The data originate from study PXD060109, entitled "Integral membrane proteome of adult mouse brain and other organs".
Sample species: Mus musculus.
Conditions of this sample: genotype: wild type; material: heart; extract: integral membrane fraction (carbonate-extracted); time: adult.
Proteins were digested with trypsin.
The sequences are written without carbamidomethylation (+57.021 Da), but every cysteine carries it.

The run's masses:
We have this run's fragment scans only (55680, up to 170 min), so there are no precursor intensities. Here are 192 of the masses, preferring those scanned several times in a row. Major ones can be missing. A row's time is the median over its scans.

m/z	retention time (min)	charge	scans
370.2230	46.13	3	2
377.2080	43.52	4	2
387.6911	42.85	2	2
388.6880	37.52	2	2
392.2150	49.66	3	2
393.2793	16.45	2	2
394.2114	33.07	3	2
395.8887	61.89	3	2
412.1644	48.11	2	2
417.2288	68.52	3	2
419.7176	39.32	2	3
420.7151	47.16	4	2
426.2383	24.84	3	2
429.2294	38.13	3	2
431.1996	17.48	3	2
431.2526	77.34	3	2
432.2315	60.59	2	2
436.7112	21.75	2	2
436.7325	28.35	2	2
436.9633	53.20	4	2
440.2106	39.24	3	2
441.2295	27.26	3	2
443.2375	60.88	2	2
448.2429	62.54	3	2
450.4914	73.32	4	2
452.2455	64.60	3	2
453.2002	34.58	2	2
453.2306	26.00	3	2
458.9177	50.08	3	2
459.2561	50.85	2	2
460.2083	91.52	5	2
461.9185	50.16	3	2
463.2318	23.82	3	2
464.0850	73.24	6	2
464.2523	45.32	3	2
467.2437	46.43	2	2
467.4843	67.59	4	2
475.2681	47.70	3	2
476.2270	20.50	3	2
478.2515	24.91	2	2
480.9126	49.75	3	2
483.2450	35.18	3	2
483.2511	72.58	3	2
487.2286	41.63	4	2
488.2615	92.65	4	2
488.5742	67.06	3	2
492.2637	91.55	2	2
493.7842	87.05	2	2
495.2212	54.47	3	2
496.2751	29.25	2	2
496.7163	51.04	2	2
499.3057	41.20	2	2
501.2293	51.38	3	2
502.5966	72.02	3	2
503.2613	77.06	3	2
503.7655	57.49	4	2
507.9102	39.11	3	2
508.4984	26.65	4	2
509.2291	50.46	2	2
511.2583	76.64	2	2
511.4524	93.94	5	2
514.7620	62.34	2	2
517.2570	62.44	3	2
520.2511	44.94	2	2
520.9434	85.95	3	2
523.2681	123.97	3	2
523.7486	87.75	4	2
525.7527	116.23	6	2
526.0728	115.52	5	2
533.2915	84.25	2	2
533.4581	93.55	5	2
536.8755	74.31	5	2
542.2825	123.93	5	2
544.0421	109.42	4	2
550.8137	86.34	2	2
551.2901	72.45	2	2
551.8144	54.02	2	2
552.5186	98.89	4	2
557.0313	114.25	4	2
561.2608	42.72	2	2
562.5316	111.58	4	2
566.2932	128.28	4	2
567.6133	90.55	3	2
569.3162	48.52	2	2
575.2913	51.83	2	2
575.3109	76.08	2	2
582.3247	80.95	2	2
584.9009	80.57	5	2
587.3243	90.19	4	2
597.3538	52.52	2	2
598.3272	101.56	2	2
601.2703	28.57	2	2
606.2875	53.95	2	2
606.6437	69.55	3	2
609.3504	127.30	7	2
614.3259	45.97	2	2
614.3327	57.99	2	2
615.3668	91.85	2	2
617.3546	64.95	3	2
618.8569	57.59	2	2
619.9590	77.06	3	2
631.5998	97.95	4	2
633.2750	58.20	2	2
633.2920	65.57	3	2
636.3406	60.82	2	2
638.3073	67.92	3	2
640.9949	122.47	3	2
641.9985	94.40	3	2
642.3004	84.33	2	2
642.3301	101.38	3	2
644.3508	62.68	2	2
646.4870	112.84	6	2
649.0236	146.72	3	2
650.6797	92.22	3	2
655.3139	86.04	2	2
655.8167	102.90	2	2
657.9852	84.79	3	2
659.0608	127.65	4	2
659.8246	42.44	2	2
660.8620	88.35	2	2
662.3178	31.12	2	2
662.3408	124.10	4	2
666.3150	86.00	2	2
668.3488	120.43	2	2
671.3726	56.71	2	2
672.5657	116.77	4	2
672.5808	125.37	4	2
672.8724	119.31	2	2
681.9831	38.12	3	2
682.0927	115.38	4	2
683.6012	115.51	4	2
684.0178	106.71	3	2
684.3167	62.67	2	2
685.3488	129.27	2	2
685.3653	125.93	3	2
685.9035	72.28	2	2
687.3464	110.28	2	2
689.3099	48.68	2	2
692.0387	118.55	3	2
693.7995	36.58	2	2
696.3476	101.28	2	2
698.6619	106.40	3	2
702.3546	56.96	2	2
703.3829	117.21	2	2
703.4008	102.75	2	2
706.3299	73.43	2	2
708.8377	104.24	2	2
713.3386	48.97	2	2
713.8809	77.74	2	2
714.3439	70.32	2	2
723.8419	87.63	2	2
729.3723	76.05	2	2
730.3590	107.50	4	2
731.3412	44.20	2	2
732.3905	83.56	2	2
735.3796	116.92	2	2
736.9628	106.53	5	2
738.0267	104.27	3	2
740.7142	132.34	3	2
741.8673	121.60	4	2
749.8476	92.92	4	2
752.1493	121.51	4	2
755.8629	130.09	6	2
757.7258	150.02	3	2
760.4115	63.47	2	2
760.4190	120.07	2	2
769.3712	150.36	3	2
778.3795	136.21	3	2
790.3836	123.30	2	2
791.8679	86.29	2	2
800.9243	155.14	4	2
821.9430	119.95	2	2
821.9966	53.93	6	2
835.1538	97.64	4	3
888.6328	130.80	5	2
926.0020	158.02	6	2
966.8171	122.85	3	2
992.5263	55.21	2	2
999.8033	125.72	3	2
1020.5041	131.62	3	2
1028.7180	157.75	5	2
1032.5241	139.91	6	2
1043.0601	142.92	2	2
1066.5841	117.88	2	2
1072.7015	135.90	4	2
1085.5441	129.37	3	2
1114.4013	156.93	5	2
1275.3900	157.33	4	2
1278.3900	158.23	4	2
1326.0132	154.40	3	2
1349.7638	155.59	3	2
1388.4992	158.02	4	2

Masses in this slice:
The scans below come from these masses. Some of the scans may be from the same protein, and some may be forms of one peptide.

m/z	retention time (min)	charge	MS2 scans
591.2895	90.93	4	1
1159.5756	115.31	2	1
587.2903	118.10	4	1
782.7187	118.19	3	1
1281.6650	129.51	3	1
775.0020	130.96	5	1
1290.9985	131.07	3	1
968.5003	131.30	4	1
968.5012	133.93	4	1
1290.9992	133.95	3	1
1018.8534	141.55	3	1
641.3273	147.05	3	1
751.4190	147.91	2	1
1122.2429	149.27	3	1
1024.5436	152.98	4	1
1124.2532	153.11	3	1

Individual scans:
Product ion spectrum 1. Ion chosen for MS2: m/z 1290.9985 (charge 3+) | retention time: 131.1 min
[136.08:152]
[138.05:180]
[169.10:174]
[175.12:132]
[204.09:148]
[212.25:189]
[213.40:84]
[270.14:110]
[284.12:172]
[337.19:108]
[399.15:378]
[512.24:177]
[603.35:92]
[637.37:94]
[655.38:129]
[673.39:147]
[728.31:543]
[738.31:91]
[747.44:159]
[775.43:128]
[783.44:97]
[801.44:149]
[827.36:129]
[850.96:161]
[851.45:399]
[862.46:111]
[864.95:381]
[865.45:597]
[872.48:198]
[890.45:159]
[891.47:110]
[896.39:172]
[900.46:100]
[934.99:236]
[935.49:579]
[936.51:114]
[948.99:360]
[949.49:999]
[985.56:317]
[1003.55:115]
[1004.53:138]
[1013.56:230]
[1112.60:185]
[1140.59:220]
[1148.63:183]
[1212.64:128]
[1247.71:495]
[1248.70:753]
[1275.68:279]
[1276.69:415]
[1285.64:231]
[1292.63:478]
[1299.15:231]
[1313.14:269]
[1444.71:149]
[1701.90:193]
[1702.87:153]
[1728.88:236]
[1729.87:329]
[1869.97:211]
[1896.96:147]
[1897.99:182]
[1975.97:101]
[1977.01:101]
Marked peaks: immonium Y 136.08, b2-NH3 169.10, y1 175.12, PAT internal 270.14, PAD internal 284.12, PAPA internal 337.19, PADD internal 399.15, PADDL internal 512.24, y5 603.35, b7-H2O 655.38, b7 673.39, y7 775.43, b8-H2O 783.44, b8 801.44, y16^2+ 864.95, y16^2+ 13C 865.45, b9 872.48, y8 890.45, y17-H2O^2+ 891.47, y17^2+ 900.46, y18^2+ 948.99, b10 985.56, y9 1003.55, y10 1140.59, b11 1148.63, b12 1247.71, y16 1728.88, y18 1896.96
First choice: KGSITSVQAIYVPADDLTDPAPATTFAHLDATTVLS[Formyl]R
How sure: 25%
Also possible: KGSITSVQAIYVPADDLTDPAPATTFAHLDATT[Formyl]VLSR, 15%
The peaks do not settle the modification site.

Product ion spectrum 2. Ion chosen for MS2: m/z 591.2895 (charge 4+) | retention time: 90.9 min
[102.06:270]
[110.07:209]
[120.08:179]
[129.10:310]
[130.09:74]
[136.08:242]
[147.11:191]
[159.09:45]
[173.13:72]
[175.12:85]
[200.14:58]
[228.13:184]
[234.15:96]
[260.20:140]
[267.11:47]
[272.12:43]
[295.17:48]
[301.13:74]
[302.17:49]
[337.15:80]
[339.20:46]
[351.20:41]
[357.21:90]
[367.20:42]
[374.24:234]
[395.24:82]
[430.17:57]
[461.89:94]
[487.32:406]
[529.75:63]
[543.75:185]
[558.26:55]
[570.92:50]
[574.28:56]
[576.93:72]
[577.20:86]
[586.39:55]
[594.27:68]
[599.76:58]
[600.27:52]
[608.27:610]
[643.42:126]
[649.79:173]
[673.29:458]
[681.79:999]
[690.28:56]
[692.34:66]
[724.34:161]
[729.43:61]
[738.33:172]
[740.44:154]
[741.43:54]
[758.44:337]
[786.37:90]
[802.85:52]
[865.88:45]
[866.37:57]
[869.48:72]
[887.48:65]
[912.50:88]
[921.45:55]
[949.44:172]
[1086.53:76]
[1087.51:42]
Marked peaks: immonium E 102.06, immonium H 110.07, y1-H2O 129.10, y1-NH3 130.09, immonium Y 136.08, y1 147.11, IN-CO internal 200.14, IN internal 228.13, y2 260.20, HE internal 267.11, S[Formyl]GV internal 272.12, YH internal 301.13, b6^2+ 337.15, y3-NH3 357.21, y3 374.24, YHE internal 430.17, y4 487.32, b9^2+ 543.75, b5 558.26, YHEM[Oxidation] internal 577.20, y5 586.39, b10-NH3^2+ 599.76, b10^2+ 608.27, y6 643.42, b6 673.29, b11^2+ 681.79, b12^2+ 738.33, y7-H2O 740.44, y7 758.44, b7 786.37, b13^2+ 802.85, y8 887.48, b8 949.44
First choice: TREGNDLYHEM[Oxidation]IES[Formyl]GVINLK
How sure: 90%
Also possible: none

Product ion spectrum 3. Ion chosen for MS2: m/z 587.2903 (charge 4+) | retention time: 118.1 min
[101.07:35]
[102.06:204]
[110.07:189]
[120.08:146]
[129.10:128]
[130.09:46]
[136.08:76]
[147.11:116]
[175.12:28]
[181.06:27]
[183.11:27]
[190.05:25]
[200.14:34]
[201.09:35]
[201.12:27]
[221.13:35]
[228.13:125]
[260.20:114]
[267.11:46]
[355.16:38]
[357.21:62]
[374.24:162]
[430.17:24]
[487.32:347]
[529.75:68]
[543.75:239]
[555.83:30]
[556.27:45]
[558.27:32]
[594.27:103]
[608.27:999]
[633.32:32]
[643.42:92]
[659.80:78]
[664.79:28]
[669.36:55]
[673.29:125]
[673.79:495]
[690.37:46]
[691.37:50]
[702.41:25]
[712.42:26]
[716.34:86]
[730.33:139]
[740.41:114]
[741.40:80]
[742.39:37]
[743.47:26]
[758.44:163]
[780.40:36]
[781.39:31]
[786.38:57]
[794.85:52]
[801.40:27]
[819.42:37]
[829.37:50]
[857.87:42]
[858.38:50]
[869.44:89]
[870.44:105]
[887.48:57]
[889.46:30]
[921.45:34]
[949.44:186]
Compared with scan 2, the neutral mass is about 16.00 Da lighter. The peaks in common include that scan's b10^2+, y1, y2, y3, y4, y6, y7 and y8. Shifted by that mass, divided by the ion's charge: scan 2's b11^2+ to 673.79, b12^2+ to 730.33, b13^2+ to 794.85.
Marked peaks: immonium E 102.06, immonium H 110.07, y1-H2O 129.10, y1-NH3 130.09, immonium Y 136.08, y1 147.11, IN-CO internal 200.14, IN internal 228.13, y2 260.20, HE internal 267.11, y3-NH3 357.21, y3 374.24, YHE internal 430.17, y4 487.32, b9^2+ 543.75, b10^2+ 608.27, y6 643.42, b11-H2O^2+ 664.79, b6 673.29, b11^2+ 673.79, b12^2+ 730.33, y7 758.44, b7 786.38, b13^2+ 794.85, y8 887.48, a8 921.45, b8 949.44
First choice: TREGNDLYHEMIES[Formyl]GVINLK
How sure: 90%
Also possible: none

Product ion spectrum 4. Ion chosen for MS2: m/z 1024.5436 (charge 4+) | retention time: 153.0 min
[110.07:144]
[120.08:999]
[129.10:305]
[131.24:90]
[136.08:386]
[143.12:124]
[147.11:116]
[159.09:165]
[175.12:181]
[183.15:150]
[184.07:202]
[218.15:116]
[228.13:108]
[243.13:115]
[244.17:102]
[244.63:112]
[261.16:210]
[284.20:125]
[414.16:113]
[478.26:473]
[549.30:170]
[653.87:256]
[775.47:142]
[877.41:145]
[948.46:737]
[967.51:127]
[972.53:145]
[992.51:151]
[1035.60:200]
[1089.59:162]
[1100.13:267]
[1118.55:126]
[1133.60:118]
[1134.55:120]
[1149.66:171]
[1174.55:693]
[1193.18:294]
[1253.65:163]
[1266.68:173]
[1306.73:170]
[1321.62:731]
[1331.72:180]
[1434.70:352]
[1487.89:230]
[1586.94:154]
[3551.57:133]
Marked peaks: immonium H 110.07, immonium F 120.08, y1-H2O 129.10, immonium Y 136.08, y1 147.11, y2 218.15, IE internal 243.13, FI internal 261.16, y4 478.26, y5 549.30, y7 775.47, b8 877.41, b9 948.46, y9-NH3 972.53, y19^2+ 1035.60, y20^2+ 1100.13, y21^2+ 1149.66, b11 1174.55, y22^2+ 1193.18, y23^2+ 1266.68, b12 1321.62, b13 1434.70, y14 1487.89, y15 1586.94
First choice: [Gln->pyro-Glu]-QFAPIHAEAPEFIEM[Oxidation]SVEQEILVTGIKVVDLLAPYAK
How sure: 90%
Also possible: none

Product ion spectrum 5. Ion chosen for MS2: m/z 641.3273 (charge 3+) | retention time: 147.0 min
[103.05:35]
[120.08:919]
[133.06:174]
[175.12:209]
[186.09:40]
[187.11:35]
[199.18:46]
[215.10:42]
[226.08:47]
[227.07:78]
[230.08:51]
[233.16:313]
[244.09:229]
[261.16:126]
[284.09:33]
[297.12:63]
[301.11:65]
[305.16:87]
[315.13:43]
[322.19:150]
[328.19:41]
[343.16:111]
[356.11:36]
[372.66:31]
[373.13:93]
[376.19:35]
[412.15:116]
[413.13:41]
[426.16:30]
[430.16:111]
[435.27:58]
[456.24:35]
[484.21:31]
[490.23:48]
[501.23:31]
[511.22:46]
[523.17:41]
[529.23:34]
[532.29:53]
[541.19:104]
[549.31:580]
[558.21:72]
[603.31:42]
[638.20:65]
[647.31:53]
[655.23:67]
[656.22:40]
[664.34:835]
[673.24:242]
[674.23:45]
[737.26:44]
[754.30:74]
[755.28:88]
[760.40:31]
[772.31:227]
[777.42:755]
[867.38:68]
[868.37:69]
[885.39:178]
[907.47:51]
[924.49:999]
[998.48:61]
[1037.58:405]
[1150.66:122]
Marked peaks: immonium F 120.08, y1 175.12, GQ internal 186.09, DV-CO internal 187.11, DV internal 215.10, b2-H2O 226.08, b2-NH3 227.07, DN internal 230.08, LF-CO internal 233.16, b2 244.09, LF internal 261.16, QEG-H2O internal 297.12, GQD internal 301.11, y2-NH3 305.16, QEG internal 315.13, y2 322.19, DVL internal 328.19, QDV internal 343.16, b3-NH3 356.11, b3 373.13, FID internal 376.19, b4-H2O 412.15, b4-NH3 413.13, b4 430.16, y3 435.27, QDVL internal 456.24, FIDN internal 490.23, y4-NH3 532.29, b5-NH3 541.19, y4 549.31, b5 558.21, y5-NH3 647.31, b6-H2O 655.23, b6-NH3 656.22, y5 664.34, b6 673.24, b7-H2O 754.30, b7-NH3 755.28, y6-NH3 760.40, b7 772.31, y6 777.42, b8-H2O 867.38, b8-NH3 868.37, b8 885.39, y7-NH3 907.47, y7 924.49, b9 998.48, y8 1037.58, y9 1150.66
First choice: DQEGQDVLLFIDNIFR
How sure: 95%
Also possible: none

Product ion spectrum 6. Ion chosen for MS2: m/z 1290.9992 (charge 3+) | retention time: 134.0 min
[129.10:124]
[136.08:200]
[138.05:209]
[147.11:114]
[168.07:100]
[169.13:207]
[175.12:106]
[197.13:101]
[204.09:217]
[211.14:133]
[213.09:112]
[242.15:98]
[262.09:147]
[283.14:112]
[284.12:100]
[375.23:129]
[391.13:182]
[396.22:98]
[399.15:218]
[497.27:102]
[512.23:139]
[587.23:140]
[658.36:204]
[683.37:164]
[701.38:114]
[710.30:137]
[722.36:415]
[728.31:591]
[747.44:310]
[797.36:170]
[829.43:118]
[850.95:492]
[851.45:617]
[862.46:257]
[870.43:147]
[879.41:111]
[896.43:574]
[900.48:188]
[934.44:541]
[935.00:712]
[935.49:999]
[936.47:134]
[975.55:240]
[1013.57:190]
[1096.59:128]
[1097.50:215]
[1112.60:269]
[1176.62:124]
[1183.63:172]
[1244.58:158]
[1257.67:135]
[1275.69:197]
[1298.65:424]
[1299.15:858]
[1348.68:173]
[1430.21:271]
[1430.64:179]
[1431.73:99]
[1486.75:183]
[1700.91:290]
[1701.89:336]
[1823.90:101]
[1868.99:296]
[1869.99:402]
Marked peaks: immonium Y 136.08, VP-CO internal 169.13, y1 175.12, VP internal 197.13, DP internal 213.09, b3-H2O 283.14, b3-NH3 284.12, y3 375.23, b4-H2O 396.22, PADD internal 399.15, b5-H2O 497.27, PADDL internal 512.23, b7-H2O 683.37, b7 701.38, y7 747.44, b8 829.43, y16^2+ 850.95, y16^2+ 13C 851.45, y8 862.46, b9 900.48, y18^2+ 935.00, b18-H2O^2+ 935.49, y9 975.55, b10 1013.57, y10 1112.60, b11 1176.62, y11 1183.63, b12-H2O 1257.67, b12 1275.69, y25^2+ 1298.65, y25^2+ 13C 1299.15, y13 1431.73, y16 1700.91, y18 1868.99, b18-H2O 1869.99
First choice: KGS[Formyl]ITSVQAIYVPADDLTDPAPATTFAHLDATTVLSR
How sure: 25%
Also possible: [Formyl]-KGSITSVQAIYVPADDLTDPAPATTFAHLDATTVLSR, 5%
The peaks do not settle the modification site.

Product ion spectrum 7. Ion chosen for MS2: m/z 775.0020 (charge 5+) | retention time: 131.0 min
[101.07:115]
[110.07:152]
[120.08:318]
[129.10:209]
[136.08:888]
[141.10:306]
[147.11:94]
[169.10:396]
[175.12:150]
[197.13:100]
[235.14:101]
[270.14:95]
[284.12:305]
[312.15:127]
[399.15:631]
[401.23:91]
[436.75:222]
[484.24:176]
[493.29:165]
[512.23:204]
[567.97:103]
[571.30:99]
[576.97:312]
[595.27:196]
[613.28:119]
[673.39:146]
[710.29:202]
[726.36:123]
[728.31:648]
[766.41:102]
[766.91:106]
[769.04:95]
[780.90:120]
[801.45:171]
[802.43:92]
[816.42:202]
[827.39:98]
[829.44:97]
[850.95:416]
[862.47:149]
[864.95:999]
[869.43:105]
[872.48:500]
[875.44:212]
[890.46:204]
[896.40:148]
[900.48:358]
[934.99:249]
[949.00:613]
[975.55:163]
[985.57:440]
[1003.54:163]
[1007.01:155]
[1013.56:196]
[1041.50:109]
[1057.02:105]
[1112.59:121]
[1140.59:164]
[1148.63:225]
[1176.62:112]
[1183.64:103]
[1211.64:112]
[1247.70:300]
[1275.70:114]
Marked peaks: immonium Q 101.07, immonium H 110.07, immonium F 120.08, immonium Y 136.08, b2-NH3 169.10, y1 175.12, VP internal 197.13, b5-H2O^2+ 235.14, PAT internal 270.14, PAD internal 284.12, PADD internal 399.15, b8^2+ 401.23, b9^2+ 436.75, b10^2+ 493.29, PADDL internal 512.23, y16^3+ 576.97, PADDLT internal 613.28, b7 673.39, y14^2+ 780.90, b8 801.45, y15^2+ 816.42, y16^2+ 864.95, b9 872.48, y25^3+ 875.44, y8 890.46, y18^2+ 949.00, b10 985.57, y9 1003.54, y20^2+ 1057.02, y10 1140.59, b11 1148.63, y11 1211.64, b12 1247.70
First choice: KGSITSVQAIYVPADDLTDPAPATTFAHLDATTVLS[Formyl]R
How sure: 15%
Also possible: KGSITSVQAIYVPADDLTDPAPATTFAHLDATT[Formyl]VLSR, 10%; KGSITSVQAIYVPADDLTDPAPATTFAHLDAT[Formyl]TVLSR, 10%
The peaks do not settle the modification site.

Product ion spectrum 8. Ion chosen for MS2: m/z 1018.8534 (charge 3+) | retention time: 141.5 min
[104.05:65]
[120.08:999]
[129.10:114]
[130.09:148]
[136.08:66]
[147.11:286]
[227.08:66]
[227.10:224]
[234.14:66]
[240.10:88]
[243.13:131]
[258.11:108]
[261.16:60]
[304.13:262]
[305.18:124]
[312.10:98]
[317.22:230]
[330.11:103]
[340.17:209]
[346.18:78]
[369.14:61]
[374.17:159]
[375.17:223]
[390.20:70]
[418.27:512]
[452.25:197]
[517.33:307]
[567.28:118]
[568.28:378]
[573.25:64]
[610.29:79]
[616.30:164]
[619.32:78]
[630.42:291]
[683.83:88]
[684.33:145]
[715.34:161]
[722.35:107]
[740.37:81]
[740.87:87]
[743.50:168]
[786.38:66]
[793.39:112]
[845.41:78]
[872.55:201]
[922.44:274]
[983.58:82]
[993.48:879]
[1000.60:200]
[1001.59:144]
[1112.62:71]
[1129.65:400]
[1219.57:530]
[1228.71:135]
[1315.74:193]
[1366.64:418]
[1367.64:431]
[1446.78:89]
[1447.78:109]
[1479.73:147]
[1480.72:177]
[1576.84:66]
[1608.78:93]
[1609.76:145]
Marked peaks: immonium M 104.05, immonium F 120.08, y1-H2O 129.10, y1-NH3 130.09, y1 147.11, PE internal 227.10, EQ-H2O internal 240.10, IE internal 243.13, EQ internal 258.11, FI internal 261.16, b2 304.13, y3 317.22, PEF internal 374.17, b3 375.17, EFI internal 390.20, y4 418.27, y5 517.33, b5-NH3 568.28, b11^2+ 610.29, PEFIE internal 616.30, PIHAEA internal 619.32, y6 630.42, b12^2+ 683.83, b12^2+ 13C 684.33, b13^2+ 740.37, b13^2+ 13C 740.87, y7 743.50, b7 793.39, y8 872.55, b8 922.44, y9-NH3 983.58, b9 993.48, y9 1000.60, y10-NH3 1112.62, y10 1129.65, b11 1219.57, y11 1228.71, y12 1315.74, b12 1366.64, b12 13C 1367.64, y13 1446.78, y13 13C 1447.78, b13 1479.73, b13 13C 1480.72
First choice: [Formyl]-QFAPIHAEAPEFIEMSVEQEILVTGIK
How sure: 90%
Also possible: none

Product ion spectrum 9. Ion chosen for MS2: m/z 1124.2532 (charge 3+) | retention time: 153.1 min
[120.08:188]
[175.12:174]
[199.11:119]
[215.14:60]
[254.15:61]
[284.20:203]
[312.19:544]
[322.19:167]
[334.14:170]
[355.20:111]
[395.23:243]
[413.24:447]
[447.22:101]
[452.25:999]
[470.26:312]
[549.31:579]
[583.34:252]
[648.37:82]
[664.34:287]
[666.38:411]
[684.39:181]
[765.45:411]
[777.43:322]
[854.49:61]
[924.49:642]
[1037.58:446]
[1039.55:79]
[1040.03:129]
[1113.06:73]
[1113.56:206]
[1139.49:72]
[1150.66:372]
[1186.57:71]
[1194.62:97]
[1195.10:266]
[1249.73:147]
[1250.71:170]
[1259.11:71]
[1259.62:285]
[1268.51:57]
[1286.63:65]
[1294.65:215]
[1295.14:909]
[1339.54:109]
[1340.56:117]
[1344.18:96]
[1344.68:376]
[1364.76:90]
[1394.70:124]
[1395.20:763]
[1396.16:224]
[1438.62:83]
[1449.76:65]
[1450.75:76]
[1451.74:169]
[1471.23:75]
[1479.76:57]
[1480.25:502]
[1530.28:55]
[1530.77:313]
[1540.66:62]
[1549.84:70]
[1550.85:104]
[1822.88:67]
Compared with scan 5, the neutral mass is about 1448.78 Da heavier. The peaks in common include scan 5's y1, y2, y4, y5, y6, y7, y8 and y9.
Marked peaks: immonium F 120.08, y1 175.12, b2 199.11, LT internal 215.14, a3 284.20, b3 312.19, y2 322.19, b4-H2O 395.23, b4 413.24, b5-H2O 452.25, b5 470.26, y4 549.31, b6 583.34, y5 664.34, b7-H2O 666.38, b7 684.39, b8-H2O 765.45, y6 777.43, b9 854.49, y7 924.49, y8 1037.58, y17^2+ 1039.55, y18^2+ 1113.06, y9 1150.66, y10 1249.73, y20^2+ 1259.11, y21^2+ 1294.65, y22^2+ 1344.18, y11 1364.76, y23^2+ 1394.70, b13 1449.76, b13 13C 1450.75, y25-NH3^2+ 1471.23, y25^2+ 1479.76, y26^2+ 1530.28, y13 1549.84, y13 13C 1550.85
First choice: [Formyl]-VALTGLTVAEYFRDQEGQDVLLFIDNIFR
How sure: 90%
Also possible: none

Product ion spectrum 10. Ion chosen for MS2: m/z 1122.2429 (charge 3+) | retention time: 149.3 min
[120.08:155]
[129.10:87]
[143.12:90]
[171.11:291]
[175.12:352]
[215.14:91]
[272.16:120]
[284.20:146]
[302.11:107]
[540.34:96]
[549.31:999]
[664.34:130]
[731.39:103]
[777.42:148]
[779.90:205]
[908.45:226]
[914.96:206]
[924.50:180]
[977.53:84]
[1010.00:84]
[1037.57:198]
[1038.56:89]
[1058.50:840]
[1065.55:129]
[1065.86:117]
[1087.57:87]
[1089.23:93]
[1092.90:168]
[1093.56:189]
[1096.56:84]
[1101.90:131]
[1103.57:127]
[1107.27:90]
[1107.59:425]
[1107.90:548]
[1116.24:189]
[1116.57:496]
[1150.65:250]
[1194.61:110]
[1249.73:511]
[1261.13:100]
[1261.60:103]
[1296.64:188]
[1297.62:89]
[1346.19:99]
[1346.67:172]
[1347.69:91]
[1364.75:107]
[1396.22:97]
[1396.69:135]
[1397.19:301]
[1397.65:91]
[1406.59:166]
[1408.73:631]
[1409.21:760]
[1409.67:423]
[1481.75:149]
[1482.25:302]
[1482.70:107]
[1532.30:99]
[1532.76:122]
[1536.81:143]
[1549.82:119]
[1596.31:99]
Relative to scan 9, this peptide measures about 6.03 Da lighter. Recurring here: scan 9's y5, y6, y7, y8, y9, y10, y11 and y13.
Marked peaks: immonium F 120.08, a2 143.12, b2 171.11, y1 175.12, LT internal 215.14, LTG internal 272.16, b3 284.20, y4 549.31, y5 664.34, y6 777.42, b14^2+ 779.90, b16^2+ 908.45, y7 924.50, b10 977.53, y8 1037.57, b19^2+ 1058.50, y27^3+ 1065.55, y28^3+ 1089.23, parent-H2O^3+ 1116.24, parent-NH3^3+ 1116.57, y9 1150.65, y19^2+ 1194.61, y10 1249.73, y20-H2O^2+ 1261.13, y20-NH3^2+ 1261.60, y21-H2O^2+ 1296.64, y22-H2O^2+ 1346.19, y22-NH3^2+ 1346.67, y11 1364.75, y23-H2O^2+ 1396.69, y23-NH3^2+ 1397.19, b25^2+ 1408.73, y25-H2O^2+ 1481.75, y25-NH3^2+ 1482.25, y26-NH3^2+ 1532.76, y13 1549.82
First choice: VALTGLTVAEYFRDQEGQDVLLFIDNIFR with a sodium ion in place of a proton (+21.982 Da); the site is not settled
How sure: 90%
Also possible: none

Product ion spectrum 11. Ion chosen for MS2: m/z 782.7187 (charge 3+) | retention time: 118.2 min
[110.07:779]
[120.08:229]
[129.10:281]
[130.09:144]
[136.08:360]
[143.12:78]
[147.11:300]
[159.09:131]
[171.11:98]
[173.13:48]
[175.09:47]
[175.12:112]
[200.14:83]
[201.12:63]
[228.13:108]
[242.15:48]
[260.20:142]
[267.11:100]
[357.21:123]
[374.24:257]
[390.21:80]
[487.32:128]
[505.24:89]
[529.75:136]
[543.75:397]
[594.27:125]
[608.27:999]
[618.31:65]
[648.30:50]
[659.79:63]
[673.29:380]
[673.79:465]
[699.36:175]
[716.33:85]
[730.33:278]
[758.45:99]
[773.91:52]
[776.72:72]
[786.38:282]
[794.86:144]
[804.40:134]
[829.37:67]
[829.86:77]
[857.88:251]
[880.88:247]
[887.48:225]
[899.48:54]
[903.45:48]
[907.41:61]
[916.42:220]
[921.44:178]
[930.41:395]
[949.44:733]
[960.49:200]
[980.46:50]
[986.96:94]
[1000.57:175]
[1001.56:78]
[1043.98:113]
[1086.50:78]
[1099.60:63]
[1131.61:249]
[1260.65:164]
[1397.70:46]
The same neutral mass as scan 3, in a different charge state and at about the same time. The peaks in common include scan 3's b12^2+, b13^2+, y1, y2, y3, y4, y7 and y8.
Marked peaks: immonium H 110.07, y1-H2O 129.10, y1-NH3 130.09, immonium Y 136.08, y1 147.11, IN-CO internal 200.14, IN internal 228.13, y2 260.20, HE internal 267.11, y3-NH3 357.21, y3 374.24, y4 487.32, b9^2+ 543.75, b10^2+ 608.27, b6 673.29, b11^2+ 673.79, y12^2+ 699.36, b12^2+ 730.33, y7 758.45, parent-H2O^3+ 776.72, b7 786.38, b13^2+ 794.86, b15^2+ 880.88, y8 887.48, a8 921.44, b16^2+ 930.41, b8 949.44, b17^2+ 986.96, y9 1000.57, b18^2+ 1043.98, b9 1086.50, y10 1131.61, y11 1260.65, y12 1397.70
First choice: TREGNDLYHEMIES[Formyl]GVINLK
How sure: 85%
Also possible: none

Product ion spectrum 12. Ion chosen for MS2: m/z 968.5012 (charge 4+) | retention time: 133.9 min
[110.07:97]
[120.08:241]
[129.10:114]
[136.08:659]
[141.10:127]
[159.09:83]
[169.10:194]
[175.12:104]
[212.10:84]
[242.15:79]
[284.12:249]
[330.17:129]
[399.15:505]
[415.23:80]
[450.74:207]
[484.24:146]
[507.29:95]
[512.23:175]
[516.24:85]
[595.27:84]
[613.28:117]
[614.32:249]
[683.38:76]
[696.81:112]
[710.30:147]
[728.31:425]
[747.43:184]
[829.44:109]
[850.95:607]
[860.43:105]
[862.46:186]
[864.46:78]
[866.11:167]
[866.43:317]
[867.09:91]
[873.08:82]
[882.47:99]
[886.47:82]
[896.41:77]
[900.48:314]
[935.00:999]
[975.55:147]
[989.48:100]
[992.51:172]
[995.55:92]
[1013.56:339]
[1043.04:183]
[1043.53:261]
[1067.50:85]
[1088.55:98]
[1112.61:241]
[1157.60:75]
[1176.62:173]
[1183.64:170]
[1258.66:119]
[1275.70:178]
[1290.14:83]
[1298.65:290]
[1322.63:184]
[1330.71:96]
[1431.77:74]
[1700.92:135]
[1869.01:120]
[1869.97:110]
Marked peaks: immonium H 110.07, immonium F 120.08, immonium Y 136.08, b2-NH3 169.10, y1 175.12, b3-NH3 284.12, S[Formyl]IT internal 330.17, PADD internal 399.15, b8^2+ 415.23, b9^2+ 450.74, b10^2+ 507.29, PADDL internal 512.23, PADDLT internal 613.28, b7-H2O 683.38, y7 747.43, b8 829.44, y16^2+ 850.95, y8 862.46, y25^3+ 866.11, y25^3+ 13C 866.43, b9-H2O 882.47, y17^2+ 886.47, b9 900.48, y18^2+ 935.00, y9 975.55, y19^2+ 992.51, b10-H2O 995.55, b10 1013.56, y20^2+ 1043.04, y20^2+ 13C 1043.53, y10 1112.61, b11 1176.62, y11 1183.64, b12-NH3 1258.66, b12 1275.70, y25-NH3^2+ 1290.14, y25^2+ 1298.65, y12 1330.71, y13 1431.77, y16 1700.92, y18 1869.01, b18-H2O 1869.97
First choice: KGS[Formyl]ITSVQAIYVPADDLTDPAPATTFAHLDATTVLSR
How sure: 45%
Also possible: KGSITS[Formyl]VQAIYVPADDLTDPAPATTFAHLDATTVLSR, 25%; KGSIT[Formyl]SVQAIYVPADDLTDPAPATTFAHLDATTVLSR, 15%
The peaks do not settle the modification site.

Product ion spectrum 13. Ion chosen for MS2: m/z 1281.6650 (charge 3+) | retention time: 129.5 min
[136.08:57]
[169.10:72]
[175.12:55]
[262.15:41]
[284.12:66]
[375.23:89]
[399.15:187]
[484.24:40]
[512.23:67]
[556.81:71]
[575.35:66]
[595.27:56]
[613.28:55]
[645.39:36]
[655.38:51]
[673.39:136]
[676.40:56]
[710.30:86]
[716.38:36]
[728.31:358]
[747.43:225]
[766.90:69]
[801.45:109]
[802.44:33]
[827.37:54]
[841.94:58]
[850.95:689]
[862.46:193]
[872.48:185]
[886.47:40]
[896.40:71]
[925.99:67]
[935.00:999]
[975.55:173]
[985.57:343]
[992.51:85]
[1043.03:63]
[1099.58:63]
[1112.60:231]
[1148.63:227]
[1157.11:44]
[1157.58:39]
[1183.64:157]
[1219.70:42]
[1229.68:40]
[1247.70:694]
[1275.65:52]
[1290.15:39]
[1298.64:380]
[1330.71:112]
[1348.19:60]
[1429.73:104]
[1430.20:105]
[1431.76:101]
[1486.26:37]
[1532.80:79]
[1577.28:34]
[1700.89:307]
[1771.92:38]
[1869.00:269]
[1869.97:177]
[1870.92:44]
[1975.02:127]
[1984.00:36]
Marked peaks: immonium Y 136.08, b2-NH3 169.10, y1 175.12, y2 262.15, PAD internal 284.12, y3 375.23, PADD internal 399.15, PADDL internal 512.23, y10^2+ 556.81, y5 575.35, PADDLT internal 613.28, b7-H2O 655.38, b7 673.39, y6 676.40, y13^2+ 716.38, y7 747.43, y14^2+ 766.90, b8 801.45, y16-H2O^2+ 841.94, y16^2+ 850.95, y8 862.46, b9 872.48, y17^2+ 886.47, y18-H2O^2+ 925.99, y18^2+ 935.00, y9 975.55, b10 985.57, y19^2+ 992.51, y20^2+ 1043.03, y21^2+ 1099.58, y10 1112.60, b11 1148.63, y11 1183.64, a12 1219.70, b12-H2O 1229.68, b12 1247.70, parent-H2O^3+ 1275.65, y25-NH3^2+ 1290.15, y25^2+ 1298.64, y12 1330.71, y26^2+ 1348.19, y13 1431.76, y28^2+ 1486.26, y14 1532.80, y30-NH3^2+ 1577.28, y16 1700.89, y17 1771.92, y18 1869.00, b19 1975.02, y19 1984.00
First choice: KGSITSVQAIYVPADDLTDPAPATTFAHLDATTVLSR
How sure: 99%
Also possible: none

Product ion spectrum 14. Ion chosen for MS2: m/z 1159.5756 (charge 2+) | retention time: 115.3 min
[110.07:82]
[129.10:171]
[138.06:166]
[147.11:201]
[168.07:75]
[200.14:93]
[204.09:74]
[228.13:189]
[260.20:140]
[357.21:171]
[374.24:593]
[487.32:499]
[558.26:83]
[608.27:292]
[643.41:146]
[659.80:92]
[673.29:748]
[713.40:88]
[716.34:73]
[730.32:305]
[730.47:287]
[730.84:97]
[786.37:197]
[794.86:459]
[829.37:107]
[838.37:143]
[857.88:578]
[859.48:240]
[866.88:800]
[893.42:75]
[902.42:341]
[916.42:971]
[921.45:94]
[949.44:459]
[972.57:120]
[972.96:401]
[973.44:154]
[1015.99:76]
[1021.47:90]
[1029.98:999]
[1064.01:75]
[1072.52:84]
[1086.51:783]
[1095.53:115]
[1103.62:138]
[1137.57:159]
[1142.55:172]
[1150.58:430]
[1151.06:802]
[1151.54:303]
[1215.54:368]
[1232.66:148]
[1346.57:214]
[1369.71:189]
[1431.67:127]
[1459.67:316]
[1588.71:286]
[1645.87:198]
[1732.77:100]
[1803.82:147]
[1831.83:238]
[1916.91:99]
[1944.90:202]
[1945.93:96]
Compared with scan 3, the neutral mass is about 28.00 Da lighter. Recurring here: scan 3's b8, b10^2+, b13^2+, y1, y2, y3, y4 and y6. Shifted by that mass: scan 3's y8 to 859.48.
Marked peaks: immonium H 110.07, y1-H2O 129.10, y1 147.11, IN-CO internal 200.14, IN internal 228.13, y2 260.20, y3-NH3 357.21, y3 374.24, y4 487.32, b5 558.26, b10^2+ 608.27, y6 643.41, b6 673.29, b7 786.37, b13^2+ 794.86, b14-H2O^2+ 829.37, b14^2+ 838.37, b15-H2O^2+ 857.88, y8 859.48, b15^2+ 866.88, b16^2+ 916.42, a8 921.45, b8 949.44, y9 972.57, b17^2+ 972.96, b18-NH3^2+ 1021.47, b18^2+ 1029.98, y10 1103.62, parent-NH3^2+ 1151.06, b10 1215.54, y11 1232.66, b11 1346.57, y12 1369.71, a12 1431.67, b12 1459.67, b13 1588.71, y14 1645.87, b15 1732.77, a16 1803.82, b16 1831.83, a17 1916.91, b17 1944.90
First choice: TREGNDLYHEMIESGVINLK
How sure: 99%
Also possible: none

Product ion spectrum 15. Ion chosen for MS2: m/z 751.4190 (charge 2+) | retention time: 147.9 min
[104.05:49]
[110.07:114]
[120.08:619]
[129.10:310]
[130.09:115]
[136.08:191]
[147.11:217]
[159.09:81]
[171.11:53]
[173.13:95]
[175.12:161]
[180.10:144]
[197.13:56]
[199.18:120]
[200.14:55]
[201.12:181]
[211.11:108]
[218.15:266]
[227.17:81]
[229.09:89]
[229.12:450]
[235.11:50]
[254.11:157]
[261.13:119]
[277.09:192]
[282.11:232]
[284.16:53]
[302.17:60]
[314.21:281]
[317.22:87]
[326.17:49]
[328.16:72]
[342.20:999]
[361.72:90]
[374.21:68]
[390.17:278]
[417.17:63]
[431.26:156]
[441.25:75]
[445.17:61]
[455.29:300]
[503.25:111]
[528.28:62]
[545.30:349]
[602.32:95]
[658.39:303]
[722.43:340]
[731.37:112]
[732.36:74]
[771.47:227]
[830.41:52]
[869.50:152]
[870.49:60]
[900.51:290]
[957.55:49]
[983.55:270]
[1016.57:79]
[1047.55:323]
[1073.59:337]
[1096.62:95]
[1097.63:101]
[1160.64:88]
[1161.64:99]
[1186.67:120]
Marked peaks: immonium M 104.05, y1-H2O 129.10, y1-NH3 130.09, y1 147.11, VA internal 171.11, LI-CO internal 199.18, y2-H2O 200.14, a2 201.12, b2-H2O 211.11, y2 218.15, LI internal 227.17, NN internal 229.09, b2 229.12, IM[Oxidation] internal 261.13, M[Oxidation]E internal 277.09, a3 314.21, y3 317.22, NNV internal 328.16, b3 342.20, LIM[Oxidation] internal 374.21, IM[Oxidation]E internal 390.17, y4 431.26, INNV internal 441.25, b4 455.29, LIM[Oxidation]E internal 503.25, y5-NH3 528.28, y5 545.30, b5 602.32, y6 658.39, b6 731.37, y7 771.47, y8 900.51, y9-CH4SO 983.55, y9 1047.55, y10 1160.64, y10 13C 1161.64
First choice: [Formyl]-TVLIM[Oxidation]ELINNVAK
How sure: 85%
Also possible: none

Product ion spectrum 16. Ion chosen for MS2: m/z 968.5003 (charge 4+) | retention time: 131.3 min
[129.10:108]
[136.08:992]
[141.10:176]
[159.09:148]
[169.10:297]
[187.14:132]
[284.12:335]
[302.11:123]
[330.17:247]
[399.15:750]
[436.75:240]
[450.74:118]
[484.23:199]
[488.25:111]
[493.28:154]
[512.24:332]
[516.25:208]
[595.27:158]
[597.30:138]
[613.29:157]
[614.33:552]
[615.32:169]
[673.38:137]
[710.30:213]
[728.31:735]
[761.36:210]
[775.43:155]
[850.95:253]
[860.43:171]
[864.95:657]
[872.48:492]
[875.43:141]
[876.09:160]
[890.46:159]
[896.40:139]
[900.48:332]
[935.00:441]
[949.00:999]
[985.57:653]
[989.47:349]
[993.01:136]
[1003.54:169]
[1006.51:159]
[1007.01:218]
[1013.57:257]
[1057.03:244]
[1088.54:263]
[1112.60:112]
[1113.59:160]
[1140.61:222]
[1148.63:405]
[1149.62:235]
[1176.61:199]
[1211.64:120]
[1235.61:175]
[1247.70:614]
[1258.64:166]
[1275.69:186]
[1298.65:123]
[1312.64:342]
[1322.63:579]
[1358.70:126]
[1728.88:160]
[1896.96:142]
Marked peaks: immonium Y 136.08, b2-NH3 169.10, PAD internal 284.12, DLT internal 330.17, PADD internal 399.15, b9^2+ 436.75, b10^2+ 493.28, PADDL internal 512.24, PADDLT internal 613.29, b7 673.38, y7 775.43, y16^2+ 864.95, b9 872.48, y25^3+ 875.43, y8 890.46, y17^2+ 900.48, y18^2+ 949.00, b10 985.57, y9 1003.54, y19^2+ 1006.51, y19^2+ 13C 1007.01, y20^2+ 1057.03, y10 1140.61, b11 1148.63, y11 1211.64, b12 1247.70, y25^2+ 1312.64, y12 1358.70, y16 1728.88, y18 1896.96
First choice: KGSITSVQAIYVPADDLTDPAPATTFAHLDATTVLS[Formyl]R
How sure: 20%
Also possible: KGSITSVQAIYVPADDLTDPAPATTFAHLDAT[Formyl]TVLSR, 10%; KGSITSVQAIYVPADDLTDPAPATTFAHLDATT[Formyl]VLSR, 10%
The peaks do not settle the modification site.

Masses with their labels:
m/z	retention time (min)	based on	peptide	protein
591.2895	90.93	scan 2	TREGNDLYHEM[Oxidation]IES[Formyl]GVINLK	Atp5f1b
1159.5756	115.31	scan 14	TREGNDLYHEMIESGVINLK	Atp5f1b
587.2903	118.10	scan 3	TREGNDLYHEMIES[Formyl]GVINLK	Atp5f1b
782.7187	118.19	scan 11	TREGNDLYHEMIES[Formyl]GVINLK	Atp5f1b
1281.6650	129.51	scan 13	KGSITSVQAIYVPADDLTDPAPATTFAHLDATTVLSR	Atp5f1b
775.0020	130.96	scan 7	KGSITSVQAIYVPADDLTDPAPATTFAHLDATTVLS[Formyl]R (only a guess)	Atp5f1b, if the peptide is right
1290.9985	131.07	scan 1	KGSITSVQAIYVPADDLTDPAPATTFAHLDATTVLS[Formyl]R (only a guess)	Atp5f1b, if the peptide is right
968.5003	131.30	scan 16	KGSITSVQAIYVPADDLTDPAPATTFAHLDATTVLS[Formyl]R (only a guess)	Atp5f1b, if the peptide is right
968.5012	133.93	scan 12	KGS[Formyl]ITSVQAIYVPADDLTDPAPATTFAHLDATTVLSR (site uncertain)	Atp5f1b
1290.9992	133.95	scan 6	KGS[Formyl]ITSVQAIYVPADDLTDPAPATTFAHLDATTVLSR (only a guess)	Atp5f1b, if the peptide is right
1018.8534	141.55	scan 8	[Formyl]-QFAPIHAEAPEFIEMSVEQEILVTGIK	Atp5f1b
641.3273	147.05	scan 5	DQEGQDVLLFIDNIFR	Atp5f1b
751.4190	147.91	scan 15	[Formyl]-TVLIM[Oxidation]ELINNVAK	Atp5f1b
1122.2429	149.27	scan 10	VALTGLTVAEYFRDQEGQDVLLFIDNIFR plus a sodium ion in place of a proton (+21.982 Da), site not determined	Atp5f1b
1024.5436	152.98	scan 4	[Gln->pyro-Glu]-QFAPIHAEAPEFIEM[Oxidation]SVEQEILVTGIKVVDLLAPYAK	Atp5f1b
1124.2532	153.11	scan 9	[Formyl]-VALTGLTVAEYFRDQEGQDVLLFIDNIFR	Atp5f1b

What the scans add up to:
- Scans 2, 3, 4, 5, 8, 9, 10, 11, 12, 13, 14 and 15: 7 peptides of ATP synthase F(1) complex catalytic subunit beta, mitochondrial (Atp5f1b, P56480). These scans cover residues 162-198, 213-225, 240-259, 282-310 and 351-387 of its 529 residues. Scans 1, 6, 7 and 16 may belong here too.